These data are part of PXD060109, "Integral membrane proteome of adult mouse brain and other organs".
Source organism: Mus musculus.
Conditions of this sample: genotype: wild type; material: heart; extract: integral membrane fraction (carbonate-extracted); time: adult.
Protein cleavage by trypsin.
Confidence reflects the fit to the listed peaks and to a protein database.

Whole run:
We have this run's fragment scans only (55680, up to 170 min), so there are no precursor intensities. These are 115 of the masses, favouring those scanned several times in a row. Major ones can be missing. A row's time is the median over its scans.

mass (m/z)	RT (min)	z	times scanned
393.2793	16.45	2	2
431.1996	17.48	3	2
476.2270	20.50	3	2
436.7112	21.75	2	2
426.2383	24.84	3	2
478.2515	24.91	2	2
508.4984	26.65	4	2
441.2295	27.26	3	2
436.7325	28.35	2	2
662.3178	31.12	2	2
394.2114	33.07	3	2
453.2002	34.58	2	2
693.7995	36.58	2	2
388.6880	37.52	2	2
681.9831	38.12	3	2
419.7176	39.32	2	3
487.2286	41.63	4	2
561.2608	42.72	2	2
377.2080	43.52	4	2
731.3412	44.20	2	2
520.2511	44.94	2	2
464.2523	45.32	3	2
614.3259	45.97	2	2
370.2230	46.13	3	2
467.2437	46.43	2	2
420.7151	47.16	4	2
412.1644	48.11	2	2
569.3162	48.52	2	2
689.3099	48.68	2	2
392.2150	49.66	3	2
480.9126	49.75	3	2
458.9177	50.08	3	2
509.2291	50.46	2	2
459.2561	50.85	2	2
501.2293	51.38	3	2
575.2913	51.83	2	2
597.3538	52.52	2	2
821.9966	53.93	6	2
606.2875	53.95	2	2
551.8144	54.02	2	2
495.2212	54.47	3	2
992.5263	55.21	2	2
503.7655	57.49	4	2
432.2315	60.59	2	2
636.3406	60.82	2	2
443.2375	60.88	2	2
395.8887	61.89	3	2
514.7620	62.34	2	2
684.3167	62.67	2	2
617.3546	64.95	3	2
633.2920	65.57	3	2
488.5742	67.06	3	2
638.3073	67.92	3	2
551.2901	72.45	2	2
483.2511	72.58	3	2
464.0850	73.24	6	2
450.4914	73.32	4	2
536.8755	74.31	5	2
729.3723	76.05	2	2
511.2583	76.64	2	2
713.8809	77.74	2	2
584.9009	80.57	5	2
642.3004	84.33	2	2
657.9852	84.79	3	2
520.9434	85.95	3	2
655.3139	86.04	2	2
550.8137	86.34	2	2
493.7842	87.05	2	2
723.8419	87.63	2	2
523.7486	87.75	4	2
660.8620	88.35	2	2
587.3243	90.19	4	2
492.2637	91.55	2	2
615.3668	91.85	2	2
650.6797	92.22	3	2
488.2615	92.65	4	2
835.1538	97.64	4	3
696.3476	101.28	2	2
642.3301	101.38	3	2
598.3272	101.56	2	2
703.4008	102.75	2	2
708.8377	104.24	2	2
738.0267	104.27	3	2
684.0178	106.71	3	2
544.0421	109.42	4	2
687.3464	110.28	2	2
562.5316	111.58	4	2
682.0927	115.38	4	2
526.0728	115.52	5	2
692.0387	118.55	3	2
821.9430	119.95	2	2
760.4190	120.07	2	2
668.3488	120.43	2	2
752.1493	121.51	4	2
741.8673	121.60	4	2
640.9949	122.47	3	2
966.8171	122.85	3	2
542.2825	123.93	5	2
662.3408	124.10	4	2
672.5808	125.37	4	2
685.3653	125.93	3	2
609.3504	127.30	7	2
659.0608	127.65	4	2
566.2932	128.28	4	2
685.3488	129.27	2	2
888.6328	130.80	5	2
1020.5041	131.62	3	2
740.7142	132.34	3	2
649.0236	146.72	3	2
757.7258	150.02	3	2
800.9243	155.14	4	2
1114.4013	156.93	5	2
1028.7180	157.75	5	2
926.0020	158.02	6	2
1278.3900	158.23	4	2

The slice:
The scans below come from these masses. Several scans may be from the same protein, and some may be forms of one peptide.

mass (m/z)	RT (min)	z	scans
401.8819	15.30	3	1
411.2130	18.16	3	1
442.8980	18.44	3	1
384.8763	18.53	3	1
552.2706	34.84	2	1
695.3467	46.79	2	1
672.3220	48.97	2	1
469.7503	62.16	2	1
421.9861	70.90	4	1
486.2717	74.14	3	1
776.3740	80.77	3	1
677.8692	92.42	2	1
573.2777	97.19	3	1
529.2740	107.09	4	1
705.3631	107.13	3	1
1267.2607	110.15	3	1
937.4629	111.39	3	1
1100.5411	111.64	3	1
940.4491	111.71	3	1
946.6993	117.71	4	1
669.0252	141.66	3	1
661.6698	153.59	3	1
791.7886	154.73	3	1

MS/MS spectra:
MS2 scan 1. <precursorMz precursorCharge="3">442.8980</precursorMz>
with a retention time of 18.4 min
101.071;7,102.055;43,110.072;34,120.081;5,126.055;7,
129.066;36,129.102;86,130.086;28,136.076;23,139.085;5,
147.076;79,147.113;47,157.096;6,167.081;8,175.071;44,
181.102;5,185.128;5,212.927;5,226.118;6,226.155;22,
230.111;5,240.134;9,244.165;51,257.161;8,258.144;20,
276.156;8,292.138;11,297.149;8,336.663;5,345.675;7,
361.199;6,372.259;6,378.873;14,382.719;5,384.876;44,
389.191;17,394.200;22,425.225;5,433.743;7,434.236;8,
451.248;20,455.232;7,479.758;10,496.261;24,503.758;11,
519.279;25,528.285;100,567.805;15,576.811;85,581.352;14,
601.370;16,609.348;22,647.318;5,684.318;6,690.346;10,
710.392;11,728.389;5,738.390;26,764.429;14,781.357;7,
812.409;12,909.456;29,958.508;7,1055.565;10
Best match: SSPPGHYTQKPK, very high
Source protein: OCIA domain-containing protein 1 (Ociad1, Q9CRD0)
Fragment matches: 147.113 [y1] | 244.165 [y2] | 372.259 [y3] | 601.370 [y5] | 764.429 [y6] | 382.719 [y6++] | 451.248 [y7++] | 958.508 [y8] | 479.758 [y8++] | 1055.565 [y9] | 528.285 [y9++] | 576.811 [y10++] | 384.876 [y10+++] | 175.071 [b2] | 129.102 [y1-H2O] | 130.086 [y1-NH3] | 226.155 [y2-H2O] | 519.279 [y9-H2O++] | 567.805 [y10-H2O++] | 147.076 [a2] | 230.111 [internal TQ] | 257.161 [internal QK] | 292.138 [internal PGH] | 389.191 [internal PPGH] | 101.071 [immonium Q] | 110.072 [immonium H] | 136.076 [immonium Y]

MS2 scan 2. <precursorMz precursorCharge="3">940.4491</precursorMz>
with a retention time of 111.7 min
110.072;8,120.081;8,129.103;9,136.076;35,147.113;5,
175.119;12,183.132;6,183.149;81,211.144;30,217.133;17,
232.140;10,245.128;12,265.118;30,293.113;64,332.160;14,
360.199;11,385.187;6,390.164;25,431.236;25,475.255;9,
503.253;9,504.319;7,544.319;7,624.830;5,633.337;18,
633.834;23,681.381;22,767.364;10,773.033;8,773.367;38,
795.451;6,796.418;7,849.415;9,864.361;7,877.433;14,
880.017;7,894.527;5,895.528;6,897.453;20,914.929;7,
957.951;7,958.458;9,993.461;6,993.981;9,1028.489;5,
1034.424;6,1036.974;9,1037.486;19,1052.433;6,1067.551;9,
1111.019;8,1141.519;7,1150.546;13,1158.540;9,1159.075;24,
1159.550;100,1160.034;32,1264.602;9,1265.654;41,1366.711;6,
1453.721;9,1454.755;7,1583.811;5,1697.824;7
Best match: YEPIPFSASMNESTPTGITDHIAQGR, very high
Source protein: a variant or close relative of OCIA domain-containing protein 1 (Ociad1, Q9CRD0)
Fragment matches: 175.119 [y1] | 232.140 [y2] | 360.199 [y3] | 431.236 [y4] | 544.319 [y5] | 681.381 [y6] | 796.418 [y7] | 897.453 [y8] | 1067.551 [y10] | 1265.654 [y12] | 633.337 [y12++] | 1366.711 [y13] | 1453.721 [y14] | 957.951 [y18++] | 993.461 [y19++] | 1036.974 [y20++] | 293.113 [b2] | 390.164 [b3] | 503.253 [b4] | 624.830 [y12-NH3++] | 1028.489 [y20-NH3++] | 1150.546 [y22-NH3++] | 265.118 [a2] | 475.255 [a4] | 183.149 [internal PI-CO] | 211.144 [internal PI] | 217.133 [internal PF-CO] | 245.128 [internal PF] | 332.160 [internal PFS] | 110.072 [immonium H] | 120.081 [immonium F] | 136.076 [immonium Y] | 633.834 [y12++ 13C] | 958.458 [y18++ 13C]

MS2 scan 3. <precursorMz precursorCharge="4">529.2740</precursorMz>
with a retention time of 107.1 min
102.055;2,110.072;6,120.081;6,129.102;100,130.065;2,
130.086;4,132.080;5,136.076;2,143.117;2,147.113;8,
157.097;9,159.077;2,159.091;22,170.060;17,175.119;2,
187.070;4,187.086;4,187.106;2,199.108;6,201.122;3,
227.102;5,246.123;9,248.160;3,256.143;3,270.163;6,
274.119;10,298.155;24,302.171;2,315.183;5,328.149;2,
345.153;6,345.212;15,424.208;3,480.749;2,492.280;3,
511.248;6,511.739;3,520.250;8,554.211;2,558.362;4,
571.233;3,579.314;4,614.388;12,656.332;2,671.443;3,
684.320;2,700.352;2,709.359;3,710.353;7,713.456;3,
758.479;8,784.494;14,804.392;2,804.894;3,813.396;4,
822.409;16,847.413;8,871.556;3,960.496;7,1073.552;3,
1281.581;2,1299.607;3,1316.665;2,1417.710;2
Best match: GVWKPETNEILHMSFPTK, very high
Source protein: Trimeric intracellular cation channel type A (Tmem38a, Q3TMP8)
Fragment matches: 147.113 [y1] | 248.160 [y2] | 345.212 [y3] | 492.280 [y4] | 579.314 [y5] | 710.353 [y6] | 847.413 [y7] | 424.208 [y7++] | 960.496 [y8] | 480.749 [y8++] | 1316.665 [y11] | 1417.710 [y12] | 709.359 [y12++] | 822.409 [y14++] | 157.097 [b2] | 130.086 [y1-NH3] | 700.352 [y12-H2O++] | 813.396 [y14-H2O++] | 129.102 [a2] | 315.183 [a3] | 199.108 [internal PT] | 227.102 [internal PE] | 328.149 [internal PET] | 571.233 [internal PETNE] | 684.320 [internal PETNEI] | 102.055 [immonium E] | 110.072 [immonium H] | 120.081 [immonium F] | 159.091 [immonium W]
Probable second peptide in the scan: GELSIGQLLK (2+, m/z 529.32): 187.070 [b2] | 558.362 [y5] | 671.443 [y6] | 758.479 [y7] | 871.556 [y8]

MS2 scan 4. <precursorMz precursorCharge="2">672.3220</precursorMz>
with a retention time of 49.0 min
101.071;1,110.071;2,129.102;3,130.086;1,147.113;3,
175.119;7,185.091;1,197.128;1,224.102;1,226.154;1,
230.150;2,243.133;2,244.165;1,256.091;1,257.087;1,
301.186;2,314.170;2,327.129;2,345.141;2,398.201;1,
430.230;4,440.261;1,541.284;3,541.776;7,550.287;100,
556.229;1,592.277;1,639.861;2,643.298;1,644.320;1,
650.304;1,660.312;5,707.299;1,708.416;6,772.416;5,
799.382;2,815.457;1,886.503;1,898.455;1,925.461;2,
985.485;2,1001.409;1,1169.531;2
Best match: (fo)-TDPSVRPMQER, very low
Source protein: OCIA domain-containing protein 1 (Ociad1, Q9CRD0), if the peptide is right
Fragment matches: 175.119 [y1] | 660.312 [y5] | 550.287 [y9++] | 1169.531 [b10] | 643.298 [y5-NH3] | 799.382 [y6-NH3] | 898.455 [y7-NH3] | 985.485 [y8-NH3] | 541.284 [y9-H2O++] | 541.776 [y9-NH3++] | 185.091 [internal PS] | 440.261 [internal PSVR] | 101.071 [immonium Q]

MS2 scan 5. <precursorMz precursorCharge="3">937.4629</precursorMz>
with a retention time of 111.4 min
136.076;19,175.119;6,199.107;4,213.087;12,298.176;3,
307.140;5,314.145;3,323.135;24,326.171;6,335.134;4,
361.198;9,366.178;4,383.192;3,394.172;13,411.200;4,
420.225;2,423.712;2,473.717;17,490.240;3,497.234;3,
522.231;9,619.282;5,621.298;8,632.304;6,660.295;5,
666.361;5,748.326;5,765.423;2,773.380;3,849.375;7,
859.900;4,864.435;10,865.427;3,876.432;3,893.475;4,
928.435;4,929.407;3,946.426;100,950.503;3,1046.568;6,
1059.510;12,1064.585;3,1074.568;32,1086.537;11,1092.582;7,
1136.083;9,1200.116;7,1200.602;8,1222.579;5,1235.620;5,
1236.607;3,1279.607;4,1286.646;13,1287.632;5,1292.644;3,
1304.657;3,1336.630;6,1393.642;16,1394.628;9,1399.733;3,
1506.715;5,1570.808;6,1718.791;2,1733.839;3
Best match: EPNAQVSRPIPDIGGGYIPTEEEWR, very high
Source protein: OCIA domain-containing protein 1 (Ociad1, Q9CRD0)
Fragment matches: 175.119 [y1] | 361.198 [y2] | 490.240 [y3] | 619.282 [y4] | 748.326 [y5] | 849.375 [y6] | 946.426 [y7] | 473.717 [y7++] | 1059.510 [y8] | 1222.579 [y9] | 1279.607 [y10] | 1336.630 [y11] | 1393.642 [y12] | 1506.715 [y13] | 1718.791 [y15] | 859.900 [y15++] | 1086.537 [y19++] | 1136.083 [y20++] | 1200.116 [y21++] | 1235.620 [y22++] | 1292.644 [y23++] | 1092.582 [b10] | 1304.657 [b12] | 876.432 [b17++] | 929.407 [y7-NH3] | 660.295 [y11-NH3++] | 323.135 [b3-H2O] | 394.172 [b4-H2O] | 522.231 [b5-H2O] | 621.298 [b6-H2O] | 864.435 [b8-H2O] | 865.427 [b8-NH3] | 1074.568 [b10-H2O] | 1286.646 [b12-H2O] | 1287.632 [b12-NH3] | 1399.733 [b13-H2O] | 1570.808 [b16-H2O] | 1733.839 [b17-H2O] | 199.107 [a2] | 1064.585 [a10] | 213.087 [internal PD] | 314.145 [internal NAQ] | 326.171 [internal IPD] | 335.134 [internal GGGY] | 383.192 [internal PDIG] | 411.200 [internal PNAQ] | 497.234 [internal PDIGGG] | 136.076 [immonium Y]

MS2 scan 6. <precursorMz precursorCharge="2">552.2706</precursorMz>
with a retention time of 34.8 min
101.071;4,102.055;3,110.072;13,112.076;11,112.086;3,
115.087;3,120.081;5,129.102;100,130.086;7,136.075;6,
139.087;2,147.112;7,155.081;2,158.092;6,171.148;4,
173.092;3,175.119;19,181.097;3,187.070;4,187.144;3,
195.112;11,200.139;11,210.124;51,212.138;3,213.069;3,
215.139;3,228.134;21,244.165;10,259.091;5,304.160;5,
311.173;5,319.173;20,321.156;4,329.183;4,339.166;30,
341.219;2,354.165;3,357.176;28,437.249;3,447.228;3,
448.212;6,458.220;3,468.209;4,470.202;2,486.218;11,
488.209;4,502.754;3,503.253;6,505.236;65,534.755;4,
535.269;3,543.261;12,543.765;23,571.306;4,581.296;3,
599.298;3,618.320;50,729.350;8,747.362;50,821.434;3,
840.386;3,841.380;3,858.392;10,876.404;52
Best match: (fo)-AKEELGEGSR, high
Source protein: Trimeric intracellular cation channel type A (Tmem38a, Q3TMP8)
Fragment matches: 175.119 [y1] | 319.173 [y3] | 448.212 [y4] | 505.236 [y5] | 618.320 [y6] | 747.362 [y7] | 876.404 [y8] | 502.754 [y9++] | 228.134 [b2] | 357.176 [b3] | 486.218 [b4] | 599.298 [b5] | 158.092 [y1-NH3] | 488.209 [y5-NH3] | 729.350 [y7-H2O] | 858.392 [y8-H2O] | 210.124 [b2-H2O] | 339.166 [b3-H2O] | 468.209 [b4-H2O] | 581.296 [b5-H2O] | 200.139 [a2] | 329.183 [a3] | 458.220 [a4] | 571.306 [a5] | 543.261 [precursor-H2O++] | 187.070 [internal GE] | 259.091 [internal EE] | 102.055 [immonium E] | 112.086 [immonium R-NH3]

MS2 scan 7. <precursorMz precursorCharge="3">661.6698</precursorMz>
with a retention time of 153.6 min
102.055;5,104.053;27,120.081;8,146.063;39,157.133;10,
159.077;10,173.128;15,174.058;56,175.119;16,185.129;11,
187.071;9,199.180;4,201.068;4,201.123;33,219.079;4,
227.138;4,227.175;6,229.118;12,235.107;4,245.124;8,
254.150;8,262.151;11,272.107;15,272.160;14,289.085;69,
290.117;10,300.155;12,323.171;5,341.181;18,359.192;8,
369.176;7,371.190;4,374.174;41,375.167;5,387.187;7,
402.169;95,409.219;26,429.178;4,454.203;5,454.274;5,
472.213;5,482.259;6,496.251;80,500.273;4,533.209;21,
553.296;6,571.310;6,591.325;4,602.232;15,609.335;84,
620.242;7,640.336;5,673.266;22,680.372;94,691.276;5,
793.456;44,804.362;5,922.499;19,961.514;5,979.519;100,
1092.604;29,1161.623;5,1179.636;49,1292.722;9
Best match: (ac)-MDLMSALSLGELALSFSR, very high
Source protein: Trimeric intracellular cation channel type A (Tmem38a, Q3TMP8)
Fragment matches: 175.119 [y1] | 262.151 [y2] | 409.219 [y3] | 496.251 [y4] | 609.335 [y5] | 680.372 [y6] | 793.456 [y7] | 922.499 [y8] | 979.519 [y9] | 1092.604 [y10] | 1179.636 [y11] | 1292.722 [y12] | 174.058 [b1] | 289.085 [b2] | 402.169 [b3] | 533.209 [b4] | 620.242 [b5] | 691.276 [b6] | 804.362 [b7] | 245.124 [y2-NH3] | 591.325 [y5-H2O] | 961.514 [y9-H2O] | 1161.623 [y11-H2O] | 602.232 [b5-H2O] | 673.266 [b6-H2O] | 146.063 [a1] | 374.174 [a3] | 157.133 [internal AL-CO] | 159.077 [internal SA] | 173.128 [internal LS-CO] | 185.129 [internal AL] | 187.071 [internal GE] | 201.068 [internal MS-H2O] | 201.123 [internal LS] | 219.079 [internal MS] | 229.118 [internal DL] | 235.107 [internal SF] | 254.150 [internal SAL-H2O] | 272.107 [internal MSA-H2O] | 272.160 [internal SAL] | 290.117 [internal MSA] | 300.155 [internal LGE] | 359.192 [internal SALS] | 371.190 [internal GELA] | 387.187 [internal SLGE] | 102.055 [immonium E] | 104.053 [immonium M] | 120.081 [immonium F]

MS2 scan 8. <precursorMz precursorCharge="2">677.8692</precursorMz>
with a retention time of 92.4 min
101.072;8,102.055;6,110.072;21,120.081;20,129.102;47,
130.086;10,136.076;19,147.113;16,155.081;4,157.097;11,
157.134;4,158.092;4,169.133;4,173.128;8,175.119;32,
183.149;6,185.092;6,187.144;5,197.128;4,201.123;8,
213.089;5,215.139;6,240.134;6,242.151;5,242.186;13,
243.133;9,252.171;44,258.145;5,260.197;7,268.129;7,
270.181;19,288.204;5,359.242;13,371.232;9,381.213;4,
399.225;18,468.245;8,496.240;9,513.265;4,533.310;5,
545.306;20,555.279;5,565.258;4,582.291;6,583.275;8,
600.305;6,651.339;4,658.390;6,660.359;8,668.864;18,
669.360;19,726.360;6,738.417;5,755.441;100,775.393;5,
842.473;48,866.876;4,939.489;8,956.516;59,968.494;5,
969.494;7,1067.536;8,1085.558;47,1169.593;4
Best match: (fo)-KLENSPLGEALR, high
Source protein: OCIA domain-containing protein 1 (Ociad1, Q9CRD0)
Fragment matches: 175.119 [y1] | 288.204 [y2] | 359.242 [y3] | 545.306 [y5] | 658.390 [y6] | 755.441 [y7] | 842.473 [y8] | 956.516 [y9] | 1085.558 [y10] | 157.097 [b1] | 270.181 [b2] | 399.225 [b3] | 513.265 [b4] | 600.305 [b5] | 1067.536 [b10] | 158.092 [y1-NH3] | 738.417 [y7-NH3] | 939.489 [y9-NH3] | 252.171 [b2-H2O] | 381.213 [b3-H2O] | 496.240 [b4-NH3] | 582.291 [b5-H2O] | 583.275 [b5-NH3] | 129.102 [a1] | 242.186 [a2] | 371.232 [a3] | 668.864 [precursor-H2O++] | 669.360 [precursor-NH3++] | 185.092 [internal SP] | 215.139 [internal LE-CO] | 243.133 [internal LE] | 468.245 [internal PLGEA] | 102.055 [immonium E]

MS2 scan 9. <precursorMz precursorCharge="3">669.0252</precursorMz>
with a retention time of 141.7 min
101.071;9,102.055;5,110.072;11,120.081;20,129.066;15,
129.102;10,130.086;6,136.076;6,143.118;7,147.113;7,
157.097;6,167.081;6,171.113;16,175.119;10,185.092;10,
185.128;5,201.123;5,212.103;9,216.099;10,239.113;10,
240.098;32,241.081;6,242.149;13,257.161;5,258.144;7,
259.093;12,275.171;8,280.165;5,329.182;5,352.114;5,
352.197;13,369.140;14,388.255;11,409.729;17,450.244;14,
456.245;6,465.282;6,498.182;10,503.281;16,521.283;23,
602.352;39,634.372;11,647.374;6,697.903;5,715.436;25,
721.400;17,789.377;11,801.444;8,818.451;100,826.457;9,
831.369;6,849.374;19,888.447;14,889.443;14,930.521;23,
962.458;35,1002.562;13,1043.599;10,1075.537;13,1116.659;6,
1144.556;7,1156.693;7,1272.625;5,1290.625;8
Best match: (pyro)-QQEEITHLLSQIVDLQK, very high
Source protein: Trafficking kinesin-binding protein 1 (Trak1, Q6PD31)
Fragment matches: 147.113 [y1] | 275.171 [y2] | 388.255 [y3] | 503.281 [y4] | 602.352 [y5] | 715.436 [y6] | 930.521 [y8] | 1043.599 [y9] | 1156.693 [y10] | 647.374 [y11++] | 697.903 [y12++] | 240.098 [b2] | 369.140 [b3] | 498.182 [b4] | 849.374 [b7] | 962.458 [b8] | 1075.537 [b9] | 1290.625 [b11] | 129.102 [y1-H2O] | 130.086 [y1-NH3] | 257.161 [y2-H2O] | 258.144 [y2-NH3] | 826.457 [y7-NH3] | 352.114 [b3-NH3] | 831.369 [b7-H2O] | 1144.556 [b10-H2O] | 1272.625 [b11-H2O] | 212.103 [a2] | 201.123 [internal LS] | 216.099 [internal SQ] | 239.113 [internal TH] | 241.081 [internal EE-H2O] | 259.093 [internal EE] | 329.182 [internal LSQ] | 352.197 [internal ITH] | 456.245 [internal QIVD] | 465.282 [internal ITHL] | 101.071 [immonium Q] | 102.055 [immonium E] | 110.072 [immonium H]
Probable second peptide in the scan: VAAFDLDGVLALPSIAGAFR (3+, m/z 668.37): 171.113 [b2] | 175.119 [y1] | 242.149 [b3] | 450.244 [y4] | 521.283 [y5] | 721.400 [y7] | 789.377 [b8] | 818.451 [y8] | 888.447 [b9]

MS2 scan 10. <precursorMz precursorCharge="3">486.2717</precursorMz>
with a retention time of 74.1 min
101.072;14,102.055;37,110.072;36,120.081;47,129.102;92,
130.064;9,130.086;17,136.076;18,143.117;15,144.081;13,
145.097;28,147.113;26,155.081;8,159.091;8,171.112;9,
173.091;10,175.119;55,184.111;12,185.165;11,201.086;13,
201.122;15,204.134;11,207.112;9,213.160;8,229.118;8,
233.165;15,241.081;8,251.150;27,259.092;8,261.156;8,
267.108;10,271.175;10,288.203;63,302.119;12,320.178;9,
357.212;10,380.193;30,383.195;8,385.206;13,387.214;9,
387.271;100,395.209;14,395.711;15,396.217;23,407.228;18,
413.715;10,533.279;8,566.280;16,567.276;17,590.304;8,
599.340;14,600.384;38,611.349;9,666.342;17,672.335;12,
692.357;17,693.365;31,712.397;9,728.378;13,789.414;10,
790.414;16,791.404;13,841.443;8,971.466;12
Best match: LKDLEEENVVLR, very high
Source protein: Trafficking kinesin-binding protein 1 (Trak1, Q6PD31)
Fragment matches: 175.119 [y1] | 288.203 [y2] | 387.271 [y3] | 600.384 [y5] | 357.212 [b3] | 599.340 [b5] | 728.378 [b6] | 971.466 [b8] | 271.175 [y2-NH3] | 712.397 [y6-NH3] | 841.443 [y7-NH3] | 102.055 [immonium E]
Probable second peptide in the scan: IHEWVPPSTPYK (3+, m/z 485.25): 147.113 [y1] | 251.150 [b2] | 380.193 [b3] | 407.228 [y3] | 692.357 [y6] | 789.414 [y7]

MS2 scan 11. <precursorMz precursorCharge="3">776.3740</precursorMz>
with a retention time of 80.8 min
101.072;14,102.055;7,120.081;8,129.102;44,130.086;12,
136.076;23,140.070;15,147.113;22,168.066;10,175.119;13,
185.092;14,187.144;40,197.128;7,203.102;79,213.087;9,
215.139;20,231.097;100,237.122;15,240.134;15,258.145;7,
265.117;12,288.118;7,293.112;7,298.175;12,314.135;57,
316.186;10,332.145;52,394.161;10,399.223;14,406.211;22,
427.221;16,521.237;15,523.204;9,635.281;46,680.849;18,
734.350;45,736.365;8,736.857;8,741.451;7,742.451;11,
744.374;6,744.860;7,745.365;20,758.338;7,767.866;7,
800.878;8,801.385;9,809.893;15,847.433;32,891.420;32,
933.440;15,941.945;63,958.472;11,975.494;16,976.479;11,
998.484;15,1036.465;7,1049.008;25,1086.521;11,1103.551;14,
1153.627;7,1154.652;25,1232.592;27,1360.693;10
Best match: TETITYEEKEQQLVNDC(cam)VK, very high
Source protein: Trafficking kinesin-binding protein 1 (Trak1, Q6PD31)
Fragment matches: 147.113 [y1] | 406.211 [y3] | 521.237 [y4] | 635.281 [y5] | 734.350 [y6] | 847.433 [y7] | 975.494 [y8] | 1103.551 [y9] | 1232.592 [y10] | 1360.693 [y11] | 680.849 [y11++] | 745.365 [y12++] | 809.893 [y13++] | 891.420 [y14++] | 941.945 [y15++] | 998.484 [y16++] | 1049.008 [y17++] | 231.097 [b2] | 332.145 [b3] | 129.102 [y1-H2O] | 130.086 [y1-NH3] | 958.472 [y8-NH3] | 1086.521 [y9-NH3] | 736.365 [y12-H2O++] | 736.857 [y12-NH3++] | 800.878 [y13-H2O++] | 801.385 [y13-NH3++] | 933.440 [y15-NH3++] | 213.087 [b2-H2O] | 314.135 [b3-H2O] | 427.221 [b4-H2O] | 203.102 [a2] | 187.144 [internal TI-CO] | 197.128 [internal TI-H2O] | 215.139 [internal TI] | 237.122 [internal TY-CO] | 240.134 [internal EK-H2O] | 258.145 [internal EK] | 265.117 [internal TY] | 293.112 [internal YE] | 298.175 [internal TIT-H2O] | 316.186 [internal TIT] | 394.161 [internal TYE] | 523.204 [internal TYEE] | 101.072 [immonium Q] | 102.055 [immonium E] | 136.076 [immonium Y]

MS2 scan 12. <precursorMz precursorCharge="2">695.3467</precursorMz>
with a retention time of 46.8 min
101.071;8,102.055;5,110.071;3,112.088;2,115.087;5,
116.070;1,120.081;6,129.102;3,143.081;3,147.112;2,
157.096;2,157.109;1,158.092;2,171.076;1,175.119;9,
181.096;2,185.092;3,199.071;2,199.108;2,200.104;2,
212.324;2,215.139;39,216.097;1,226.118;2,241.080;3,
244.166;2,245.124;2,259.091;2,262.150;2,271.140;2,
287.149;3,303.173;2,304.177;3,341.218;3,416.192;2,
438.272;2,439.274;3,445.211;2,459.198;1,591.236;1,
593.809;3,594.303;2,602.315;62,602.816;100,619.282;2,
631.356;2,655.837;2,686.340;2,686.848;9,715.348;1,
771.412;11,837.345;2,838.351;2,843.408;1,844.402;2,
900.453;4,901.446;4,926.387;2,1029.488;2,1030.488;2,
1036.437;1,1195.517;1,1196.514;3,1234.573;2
Best match: ADFREPNAQVSR, very high
Source protein: OCIA domain-containing protein 1 (Ociad1, Q9CRD0)
Fragment matches: 175.119 [y1] | 262.150 [y2] | 771.412 [y7] | 900.453 [y8] | 602.315 [y10++] | 619.282 [b5] | 157.109 [y1-H2O] | 158.092 [y1-NH3] | 245.124 [y2-NH3] | 686.340 [precursor-H2O++] | 101.071 [immonium Q] | 102.055 [immonium E] | 112.088 [immonium R-NH3] | 120.081 [immonium F]

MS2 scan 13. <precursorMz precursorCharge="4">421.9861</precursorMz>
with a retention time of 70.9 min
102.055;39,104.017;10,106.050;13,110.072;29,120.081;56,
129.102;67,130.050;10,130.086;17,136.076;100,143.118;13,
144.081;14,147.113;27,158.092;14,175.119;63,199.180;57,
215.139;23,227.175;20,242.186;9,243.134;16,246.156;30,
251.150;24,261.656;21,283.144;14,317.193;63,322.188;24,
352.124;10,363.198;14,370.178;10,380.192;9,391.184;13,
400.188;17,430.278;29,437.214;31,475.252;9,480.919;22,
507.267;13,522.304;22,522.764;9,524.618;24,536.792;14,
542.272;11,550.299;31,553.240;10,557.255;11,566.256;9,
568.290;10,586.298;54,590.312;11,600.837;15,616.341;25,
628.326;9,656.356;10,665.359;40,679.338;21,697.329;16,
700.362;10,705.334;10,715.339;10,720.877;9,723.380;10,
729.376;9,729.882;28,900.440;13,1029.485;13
Best match: LLEEKERDLELAAR, very high
Source protein: Trafficking kinesin-binding protein 1 (Trak1, Q6PD31)
Fragment matches: 175.119 [y1] | 246.156 [y2] | 317.193 [y3] | 430.278 [y4] | 536.792 [y9++] | 600.837 [y10++] | 665.359 [y11++] | 729.882 [y12++] | 524.618 [y13+++] | 227.175 [b2] | 507.267 [b8++] | 628.326 [b10++] | 158.092 [y1-NH3] | 656.356 [y11-H2O++] | 720.877 [y12-H2O++] | 199.180 [a2] | 102.055 [immonium E]

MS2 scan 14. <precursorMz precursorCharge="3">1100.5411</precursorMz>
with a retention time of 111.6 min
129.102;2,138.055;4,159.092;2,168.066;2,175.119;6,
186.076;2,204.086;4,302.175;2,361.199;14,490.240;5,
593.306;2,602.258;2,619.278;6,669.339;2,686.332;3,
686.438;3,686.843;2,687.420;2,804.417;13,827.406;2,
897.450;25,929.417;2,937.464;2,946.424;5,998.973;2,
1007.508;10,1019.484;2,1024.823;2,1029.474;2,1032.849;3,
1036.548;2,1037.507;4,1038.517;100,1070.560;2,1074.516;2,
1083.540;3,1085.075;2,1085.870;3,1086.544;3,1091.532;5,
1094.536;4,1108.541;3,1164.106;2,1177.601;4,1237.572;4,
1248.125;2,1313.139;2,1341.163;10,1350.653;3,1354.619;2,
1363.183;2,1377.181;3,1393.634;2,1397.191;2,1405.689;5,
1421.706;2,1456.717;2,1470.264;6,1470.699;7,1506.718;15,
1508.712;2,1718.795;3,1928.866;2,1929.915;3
Against scan 5, this peptide measures about 489.23 Da heavier. Recurring here: scan 5's y1, y2, y7, y12, y13, y15 and y19++.
Best match: ADFREPNAQVSRPIPDIGGGYIPTEEEWR, high
Source protein: OCIA domain-containing protein 1 (Ociad1, Q9CRD0)
Fragment matches: 175.119 [y1] | 361.199 [y2] | 946.424 [y7] | 1393.634 [y12] | 1506.718 [y13] | 1718.795 [y15] | 1086.544 [y19++] | 1038.517 [y27+++] | 490.240 [b4] | 619.278 [b5] | 1029.474 [b9] | 686.332 [b12++] | 897.450 [b16++] | 1177.601 [b22++] | 1341.163 [b25++] | 1405.689 [b26++] | 602.258 [b5-NH3] | 1397.191 [b26-NH3++] | 1094.536 [precursor-H2O+++] | 159.092 [immonium W]

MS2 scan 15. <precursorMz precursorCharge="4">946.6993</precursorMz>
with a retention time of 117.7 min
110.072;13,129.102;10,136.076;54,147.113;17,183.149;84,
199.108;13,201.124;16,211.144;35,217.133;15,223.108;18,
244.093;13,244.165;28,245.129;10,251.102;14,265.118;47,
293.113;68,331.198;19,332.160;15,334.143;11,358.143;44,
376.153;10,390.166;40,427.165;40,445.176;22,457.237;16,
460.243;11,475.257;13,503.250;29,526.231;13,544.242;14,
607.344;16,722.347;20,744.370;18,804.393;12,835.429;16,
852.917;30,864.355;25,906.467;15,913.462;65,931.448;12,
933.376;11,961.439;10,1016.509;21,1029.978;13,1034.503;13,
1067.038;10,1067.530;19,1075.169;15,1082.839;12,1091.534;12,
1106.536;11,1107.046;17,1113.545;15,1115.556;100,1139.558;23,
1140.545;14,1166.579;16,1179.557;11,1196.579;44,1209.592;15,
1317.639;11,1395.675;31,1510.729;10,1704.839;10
Best match: YEPIPFSASMNESTPTGITDHIAQGPEPNLEESPK, high
Source protein: OCIA domain-containing protein 1 (Ociad1, Q9CRD0)
Fragment matches: 147.113 [y1] | 244.165 [y2] | 331.198 [y3] | 460.243 [y4] | 913.462 [y8] | 457.237 [y8++] | 1139.558 [y10] | 1196.579 [y11] | 1395.675 [y13] | 931.448 [y17++] | 1016.509 [y19++] | 1115.556 [y21++] | 1209.592 [y23++] | 293.113 [b2] | 390.166 [b3] | 503.250 [b4] | 129.102 [y1-H2O] | 1179.557 [y11-NH3] | 1107.046 [y21-NH3++] | 265.118 [a2] | 475.257 [a4] | 183.149 [internal PI-CO] | 199.108 [internal TP] | 211.144 [internal PI] | 217.133 [internal PF-CO] | 244.093 [internal NE] | 245.129 [internal PF] | 332.160 [internal PFS] | 110.072 [immonium H] | 136.076 [immonium Y]

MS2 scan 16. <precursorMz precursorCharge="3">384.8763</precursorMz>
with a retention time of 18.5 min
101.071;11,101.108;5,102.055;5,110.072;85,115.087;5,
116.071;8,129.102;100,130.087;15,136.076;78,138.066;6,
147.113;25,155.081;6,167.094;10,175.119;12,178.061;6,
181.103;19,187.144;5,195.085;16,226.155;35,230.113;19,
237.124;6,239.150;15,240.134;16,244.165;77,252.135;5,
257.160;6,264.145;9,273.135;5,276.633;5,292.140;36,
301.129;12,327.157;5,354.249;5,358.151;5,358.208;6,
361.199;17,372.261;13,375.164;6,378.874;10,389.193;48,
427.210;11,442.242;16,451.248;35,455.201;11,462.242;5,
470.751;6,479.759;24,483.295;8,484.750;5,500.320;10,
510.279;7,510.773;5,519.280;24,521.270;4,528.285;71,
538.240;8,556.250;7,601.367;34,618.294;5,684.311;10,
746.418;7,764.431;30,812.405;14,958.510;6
Relative to scan 1, the neutral mass is about 174.07 Da lighter. Shared peaks include that scan's y2, y3, y5, y6, y7++, y8, y8++ and y9++.
Best match: PPGHYTQKPK, very high
Source protein: OCIA domain-containing protein 1 (Ociad1, Q9CRD0)
Fragment matches: 147.113 [y1] | 244.165 [y2] | 372.261 [y3] | 500.320 [y4] | 601.367 [y5] | 764.431 [y6] | 451.248 [y7++] | 958.510 [y8] | 479.759 [y8++] | 528.285 [y9++] | 252.135 [b3] | 389.193 [b4] | 276.633 [b5++] | 327.157 [b6++] | 129.102 [y1-H2O] | 130.087 [y1-NH3] | 226.155 [y2-H2O] | 354.249 [y3-H2O] | 483.295 [y4-NH3] | 746.418 [y6-H2O] | 442.242 [y7-H2O++] | 470.751 [y8-H2O++] | 519.280 [y9-H2O++] | 361.199 [a4] | 378.874 [precursor-H2O+++] | 155.081 [internal PG] | 167.094 [internal GH-CO] | 195.085 [internal GH] | 230.113 [internal TQ] | 257.160 [internal QK] | 273.135 [internal HY-CO] | 292.140 [internal PGH] | 301.129 [internal HY] | 358.151 [internal GHY] | 358.208 [internal TQK] | 455.201 [internal PGHY] | 521.270 [internal YTQK] | 556.250 [internal PGHYT] | 684.311 [internal PGHYTQ] | 101.071 [immonium Q] | 101.108 [immonium K] | 110.072 [immonium H] | 136.076 [immonium Y]

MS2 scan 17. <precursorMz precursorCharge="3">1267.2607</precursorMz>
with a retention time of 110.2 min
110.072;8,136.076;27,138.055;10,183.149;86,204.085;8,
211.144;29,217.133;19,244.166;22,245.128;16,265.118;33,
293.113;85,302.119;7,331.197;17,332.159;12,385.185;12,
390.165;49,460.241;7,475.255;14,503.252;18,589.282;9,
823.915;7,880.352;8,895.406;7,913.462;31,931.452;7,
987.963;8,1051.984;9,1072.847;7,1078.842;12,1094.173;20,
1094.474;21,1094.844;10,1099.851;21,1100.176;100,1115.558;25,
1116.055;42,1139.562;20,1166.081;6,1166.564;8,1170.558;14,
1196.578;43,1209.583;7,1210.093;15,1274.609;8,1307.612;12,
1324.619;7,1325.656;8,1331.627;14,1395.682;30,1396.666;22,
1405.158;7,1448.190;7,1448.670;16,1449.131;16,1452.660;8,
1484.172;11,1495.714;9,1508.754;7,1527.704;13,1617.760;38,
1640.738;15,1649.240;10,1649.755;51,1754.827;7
Relative to scan 15, this peptide measures about 15.99 Da heavier. The peaks in common include scan 15's y4, y8, y10, y11, y13, y17++, y21++ and y23++.
Best match: YEPIPFSASM(ox)NESTPTGITDHIAQGPEPNLEESPK, very high
Source protein: OCIA domain-containing protein 1 (Ociad1, Q9CRD0)
Fragment matches: 244.166 [y2] | 331.197 [y3] | 460.241 [y4] | 589.282 [y5] | 913.462 [y8] | 1139.562 [y10] | 1196.578 [y11] | 1324.619 [y12] | 1395.682 [y13] | 1508.754 [y14] | 931.452 [y17++] | 1115.558 [y21++] | 1166.081 [y22++] | 1209.583 [y23++] | 1448.190 [y27++] | 1649.240 [y31++] | 293.113 [b2] | 390.165 [b3] | 503.252 [b4] | 1307.612 [y12-NH3] | 1640.738 [y31-NH3++] | 1484.172 [b28-NH3++] | 265.118 [a2] | 475.255 [a4] | 183.149 [internal PI-CO] | 211.144 [internal PI] | 217.133 [internal PF-CO] | 245.128 [internal PF] | 332.159 [internal PFS] | 110.072 [immonium H] | 136.076 [immonium Y] | 1116.055 [y21++ 13C] | 1210.093 [y23++ 13C]

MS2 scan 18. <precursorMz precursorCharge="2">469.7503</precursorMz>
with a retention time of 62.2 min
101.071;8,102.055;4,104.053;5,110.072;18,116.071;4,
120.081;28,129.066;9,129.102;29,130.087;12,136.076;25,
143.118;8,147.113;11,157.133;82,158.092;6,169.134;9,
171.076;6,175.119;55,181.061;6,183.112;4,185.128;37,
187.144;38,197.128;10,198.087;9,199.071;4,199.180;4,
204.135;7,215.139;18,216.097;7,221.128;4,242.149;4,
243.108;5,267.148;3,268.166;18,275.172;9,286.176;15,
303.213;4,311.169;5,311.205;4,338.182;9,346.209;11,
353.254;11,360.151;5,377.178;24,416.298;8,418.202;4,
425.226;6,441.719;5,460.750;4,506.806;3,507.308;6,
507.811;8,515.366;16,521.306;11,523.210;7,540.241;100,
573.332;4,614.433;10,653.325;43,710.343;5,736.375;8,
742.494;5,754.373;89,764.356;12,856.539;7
Best match: ALTLYSDR, very high
Source protein: Store-operated calcium entry-associated regulatory factor (Saraf, Q8R3Q0)
Fragment matches: 175.119 [y1] | 377.178 [y3] | 540.241 [y4] | 653.325 [y5] | 754.373 [y6] | 185.128 [b2] | 286.176 [b3] | 158.092 [y1-NH3] | 360.151 [y3-NH3] | 523.210 [y4-NH3] | 425.226 [y7-H2O++] | 268.166 [b3-H2O] | 157.133 [a2] | 460.750 [precursor-H2O++] | 187.144 [internal LT-CO] | 197.128 [internal LT-H2O] | 215.139 [internal LT] | 136.076 [immonium Y]

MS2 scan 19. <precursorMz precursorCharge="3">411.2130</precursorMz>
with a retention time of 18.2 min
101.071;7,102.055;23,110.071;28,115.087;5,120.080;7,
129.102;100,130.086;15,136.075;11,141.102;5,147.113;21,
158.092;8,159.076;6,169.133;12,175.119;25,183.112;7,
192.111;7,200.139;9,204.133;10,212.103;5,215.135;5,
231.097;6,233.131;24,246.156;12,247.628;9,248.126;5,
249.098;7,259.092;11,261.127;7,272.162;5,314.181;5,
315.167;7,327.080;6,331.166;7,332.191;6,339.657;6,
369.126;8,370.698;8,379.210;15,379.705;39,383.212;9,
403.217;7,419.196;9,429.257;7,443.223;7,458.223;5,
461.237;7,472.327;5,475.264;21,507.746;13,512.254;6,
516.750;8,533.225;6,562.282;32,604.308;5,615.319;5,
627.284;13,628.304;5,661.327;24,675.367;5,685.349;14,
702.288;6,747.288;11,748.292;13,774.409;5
Best match: AKEELGEGS(fo)RK, high
Source protein: Trimeric intracellular cation channel type A (Tmem38a, Q3TMP8)
Fragment matches: 147.113 [y1] | 475.264 [y4] | 604.308 [y5] | 661.327 [y6] | 331.166 [y6++] | 774.409 [y7] | 516.750 [y9++] | 200.139 [b2] | 458.223 [b4] | 129.102 [y1-H2O] | 130.086 [y1-NH3] | 443.223 [y8-H2O++] | 507.746 [y9-H2O++] | 183.112 [b2-NH3] | 102.055 [immonium E]

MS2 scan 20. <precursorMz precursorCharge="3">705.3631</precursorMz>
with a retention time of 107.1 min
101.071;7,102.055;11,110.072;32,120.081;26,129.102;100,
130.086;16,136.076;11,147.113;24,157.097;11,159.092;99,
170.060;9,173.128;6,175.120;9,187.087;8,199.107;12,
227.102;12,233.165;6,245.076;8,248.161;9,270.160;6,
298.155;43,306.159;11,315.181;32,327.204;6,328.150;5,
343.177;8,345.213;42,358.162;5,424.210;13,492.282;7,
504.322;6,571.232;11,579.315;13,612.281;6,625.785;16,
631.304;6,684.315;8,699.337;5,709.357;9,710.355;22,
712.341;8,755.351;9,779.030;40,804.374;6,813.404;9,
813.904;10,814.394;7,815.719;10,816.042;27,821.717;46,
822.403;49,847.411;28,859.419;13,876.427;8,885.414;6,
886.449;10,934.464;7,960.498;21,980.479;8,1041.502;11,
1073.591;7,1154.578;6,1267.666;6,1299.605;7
The same neutral mass as scan 3, in a different charge state and at about the same time. The peaks in common include scan 3's y4, y5, y6, y7, y7++, y8, y12++ and y14++.
Best match: GVWKPETNEILHMSFPTK, very high
Source protein: Trimeric intracellular cation channel type A (Tmem38a, Q3TMP8)
Fragment matches: 147.113 [y1] | 248.161 [y2] | 345.213 [y3] | 492.282 [y4] | 579.315 [y5] | 710.355 [y6] | 847.411 [y7] | 424.210 [y7++] | 960.498 [y8] | 1073.591 [y9] | 709.357 [y12++] | 822.403 [y14++] | 886.449 [y15++] | 157.097 [b2] | 343.177 [b3] | 1041.502 [b9] | 1154.578 [b10] | 1267.666 [b11] | 130.086 [y1-NH3] | 327.204 [y3-H2O] | 813.404 [y14-H2O++] | 813.904 [y14-NH3++] | 876.427 [b15-H2O++] | 129.102 [a2] | 315.181 [a3] | 199.107 [internal PT] | 227.102 [internal PE] | 328.150 [internal PET] | 571.232 [internal PETNE] | 684.315 [internal PETNEI] | 102.055 [immonium E] | 110.072 [immonium H] | 120.081 [immonium F] | 159.092 [immonium W]

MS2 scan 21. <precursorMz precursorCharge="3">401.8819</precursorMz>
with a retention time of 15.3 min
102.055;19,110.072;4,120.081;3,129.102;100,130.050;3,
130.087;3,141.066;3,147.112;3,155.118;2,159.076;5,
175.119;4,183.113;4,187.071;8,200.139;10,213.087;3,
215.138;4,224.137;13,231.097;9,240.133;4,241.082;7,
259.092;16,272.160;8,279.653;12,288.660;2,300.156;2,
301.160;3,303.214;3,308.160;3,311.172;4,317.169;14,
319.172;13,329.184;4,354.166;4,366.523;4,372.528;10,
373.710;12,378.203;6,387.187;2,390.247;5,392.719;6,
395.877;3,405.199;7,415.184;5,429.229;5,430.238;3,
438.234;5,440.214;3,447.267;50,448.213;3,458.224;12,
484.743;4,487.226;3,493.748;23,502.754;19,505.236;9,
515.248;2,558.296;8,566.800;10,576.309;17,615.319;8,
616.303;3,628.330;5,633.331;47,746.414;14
Compared with scan 19, the neutral mass is about 27.99 Da lighter. The peaks in common include scan 19's b2, b4 and y1. Moved by the same mass, divided by the ion's charge: that scan's y4 to 447.267, y5 to 576.309, y6 to 633.331, y6++ to 317.169, y7 to 746.414.
Best match: AKEELGEGSRK, very high
Source protein: Trimeric intracellular cation channel type A (Tmem38a, Q3TMP8)
Fragment matches: 147.112 [y1] | 303.214 [y2] | 390.247 [y3] | 447.267 [y4] | 224.137 [y4++] | 576.309 [y5] | 288.660 [y5++] | 633.331 [y6] | 317.169 [y6++] | 746.414 [y7] | 373.710 [y7++] | 438.234 [y8++] | 502.754 [y9++] | 566.800 [y10++] | 378.203 [y10+++] | 200.139 [b2] | 329.184 [b3] | 458.224 [b4] | 628.330 [b6] | 129.102 [y1-H2O] | 130.087 [y1-NH3] | 430.238 [y4-NH3] | 558.296 [y5-H2O] | 279.653 [y5-H2O++] | 615.319 [y6-H2O] | 616.303 [y6-NH3] | 429.229 [y8-H2O++] | 493.748 [y9-H2O++] | 183.113 [b2-NH3] | 311.172 [b3-H2O] | 440.214 [b4-H2O] | 395.877 [precursor-H2O+++] | 159.076 [internal GE-CO] | 187.071 [internal GE] | 231.097 [internal EE-CO] | 241.082 [internal EE-H2O] | 259.092 [internal EE] | 300.156 [internal ELG] | 301.160 [internal GSR] | 387.187 [internal KEE] | 102.055 [immonium E]

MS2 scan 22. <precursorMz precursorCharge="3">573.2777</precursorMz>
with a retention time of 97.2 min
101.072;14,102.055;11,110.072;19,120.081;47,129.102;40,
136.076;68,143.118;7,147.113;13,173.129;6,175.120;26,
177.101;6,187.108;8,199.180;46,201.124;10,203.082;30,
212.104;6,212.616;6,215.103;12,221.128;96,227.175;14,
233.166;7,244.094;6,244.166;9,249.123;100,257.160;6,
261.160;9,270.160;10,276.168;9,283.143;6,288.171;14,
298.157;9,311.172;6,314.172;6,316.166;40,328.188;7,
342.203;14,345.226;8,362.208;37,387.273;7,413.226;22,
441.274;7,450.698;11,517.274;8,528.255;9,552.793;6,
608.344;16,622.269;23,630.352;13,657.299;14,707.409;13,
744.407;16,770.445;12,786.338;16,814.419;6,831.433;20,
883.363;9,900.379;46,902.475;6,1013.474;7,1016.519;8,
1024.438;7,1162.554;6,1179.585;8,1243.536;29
Best match: not identified

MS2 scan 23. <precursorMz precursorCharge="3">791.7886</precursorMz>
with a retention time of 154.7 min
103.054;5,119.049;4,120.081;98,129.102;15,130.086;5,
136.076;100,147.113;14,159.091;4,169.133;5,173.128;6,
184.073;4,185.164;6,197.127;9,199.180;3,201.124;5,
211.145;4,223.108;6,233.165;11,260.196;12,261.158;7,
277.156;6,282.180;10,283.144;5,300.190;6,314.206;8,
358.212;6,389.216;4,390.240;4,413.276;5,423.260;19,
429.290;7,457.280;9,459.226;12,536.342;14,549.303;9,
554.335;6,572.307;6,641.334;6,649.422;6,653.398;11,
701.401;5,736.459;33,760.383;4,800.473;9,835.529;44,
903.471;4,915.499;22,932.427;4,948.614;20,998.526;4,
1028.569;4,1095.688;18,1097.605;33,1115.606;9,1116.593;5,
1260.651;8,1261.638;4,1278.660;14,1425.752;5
Best match: VPLFPVFDLSYFIVSIIYLK, very high
Source protein: Trimeric intracellular cation channel type A (Tmem38a, Q3TMP8)
Fragment matches: 147.113 [y1] | 260.196 [y2] | 423.260 [y3] | 536.342 [y4] | 649.422 [y5] | 736.459 [y6] | 835.529 [y7] | 948.614 [y8] | 1095.688 [y9] | 197.127 [b2] | 457.280 [b4] | 554.335 [b5] | 653.398 [b6] | 800.473 [b7] | 915.499 [b8] | 1028.569 [b9] | 1115.606 [b10] | 1278.660 [b11] | 1425.752 [b12] | 129.102 [y1-H2O] | 130.086 [y1-NH3] | 1097.605 [b10-H2O] | 1260.651 [b11-H2O] | 169.133 [a2] | 173.128 [internal LS-CO] | 201.124 [internal LS] | 211.145 [internal PL] | 233.165 [internal LF-CO] | 261.158 [internal LF] | 277.156 [internal IY] | 282.180 [internal IVS-H2O] | 300.190 [internal IVS] | 314.206 [internal SII] | 358.212 [internal PLF] | 390.240 [internal IIY] | 413.276 [internal IVSI] | 459.226 [internal PVFD] | 572.307 [internal PVFDL] | 701.401 [internal PLFPVF] | 120.081 [immonium F] | 136.076 [immonium Y]

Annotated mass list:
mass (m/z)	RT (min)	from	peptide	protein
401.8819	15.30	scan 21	AKEELGEGSRK	Tmem38a
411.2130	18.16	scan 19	AKEELGEGS(fo)RK	Tmem38a
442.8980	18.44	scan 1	SSPPGHYTQKPK	Ociad1
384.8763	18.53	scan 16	PPGHYTQKPK	Ociad1
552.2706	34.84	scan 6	(fo)-AKEELGEGSR	Tmem38a
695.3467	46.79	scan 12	ADFREPNAQVSR	Ociad1
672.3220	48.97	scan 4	(fo)-TDPSVRPMQER (only a guess)	Ociad1, if the peptide is right
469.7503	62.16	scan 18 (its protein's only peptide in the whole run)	ALTLYSDR	Saraf (rests on one peptide)
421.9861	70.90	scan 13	LLEEKERDLELAAR	Trak1
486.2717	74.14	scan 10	LKDLEEENVVLR	Trak1
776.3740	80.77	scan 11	TETITYEEKEQQLVNDC(cam)VK	Trak1
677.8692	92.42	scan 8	(fo)-KLENSPLGEALR	Ociad1
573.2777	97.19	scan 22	unknown	-
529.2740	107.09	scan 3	GVWKPETNEILHMSFPTK	Tmem38a
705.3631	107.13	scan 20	GVWKPETNEILHMSFPTK	Tmem38a
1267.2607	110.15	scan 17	YEPIPFSASM(ox)NESTPTGITDHIAQGPEPNLEESPK	Ociad1
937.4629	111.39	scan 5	EPNAQVSRPIPDIGGGYIPTEEEWR	Ociad1
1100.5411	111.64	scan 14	ADFREPNAQVSRPIPDIGGGYIPTEEEWR	Ociad1
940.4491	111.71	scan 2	YEPIPFSASMNESTPTGITDHIAQGR	a variant or close relative of Ociad1
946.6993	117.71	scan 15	YEPIPFSASMNESTPTGITDHIAQGPEPNLEESPK	Ociad1
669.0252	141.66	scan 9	(pyro)-QQEEITHLLSQIVDLQK	Trak1
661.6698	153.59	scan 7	(ac)-MDLMSALSLGELALSFSR	Tmem38a
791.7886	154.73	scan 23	VPLFPVFDLSYFIVSIIYLK	Tmem38a

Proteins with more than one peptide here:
- Scans 1, 2, 5, 8, 12, 14, 15, 16 and 17: 8 peptides of OCIA domain-containing protein 1 (Ociad1, Q9CRD0) or of its close relatives. Scan 4 may belong here too.
- Scans 3, 6, 7, 19, 20, 21 and 23: 5 peptides of Trimeric intracellular cation channel type A (Tmem38a, Q3TMP8). These scans cover residues 1-38, 171-188 and 281-291 of its 298 residues.
- Scans 9, 10, 11 and 13: 4 peptides of Trafficking kinesin-binding protein 1 (Trak1, Q6PD31). These scans cover residues 117-130, 216-227, 235-253 and 279-295 of its 939 residues.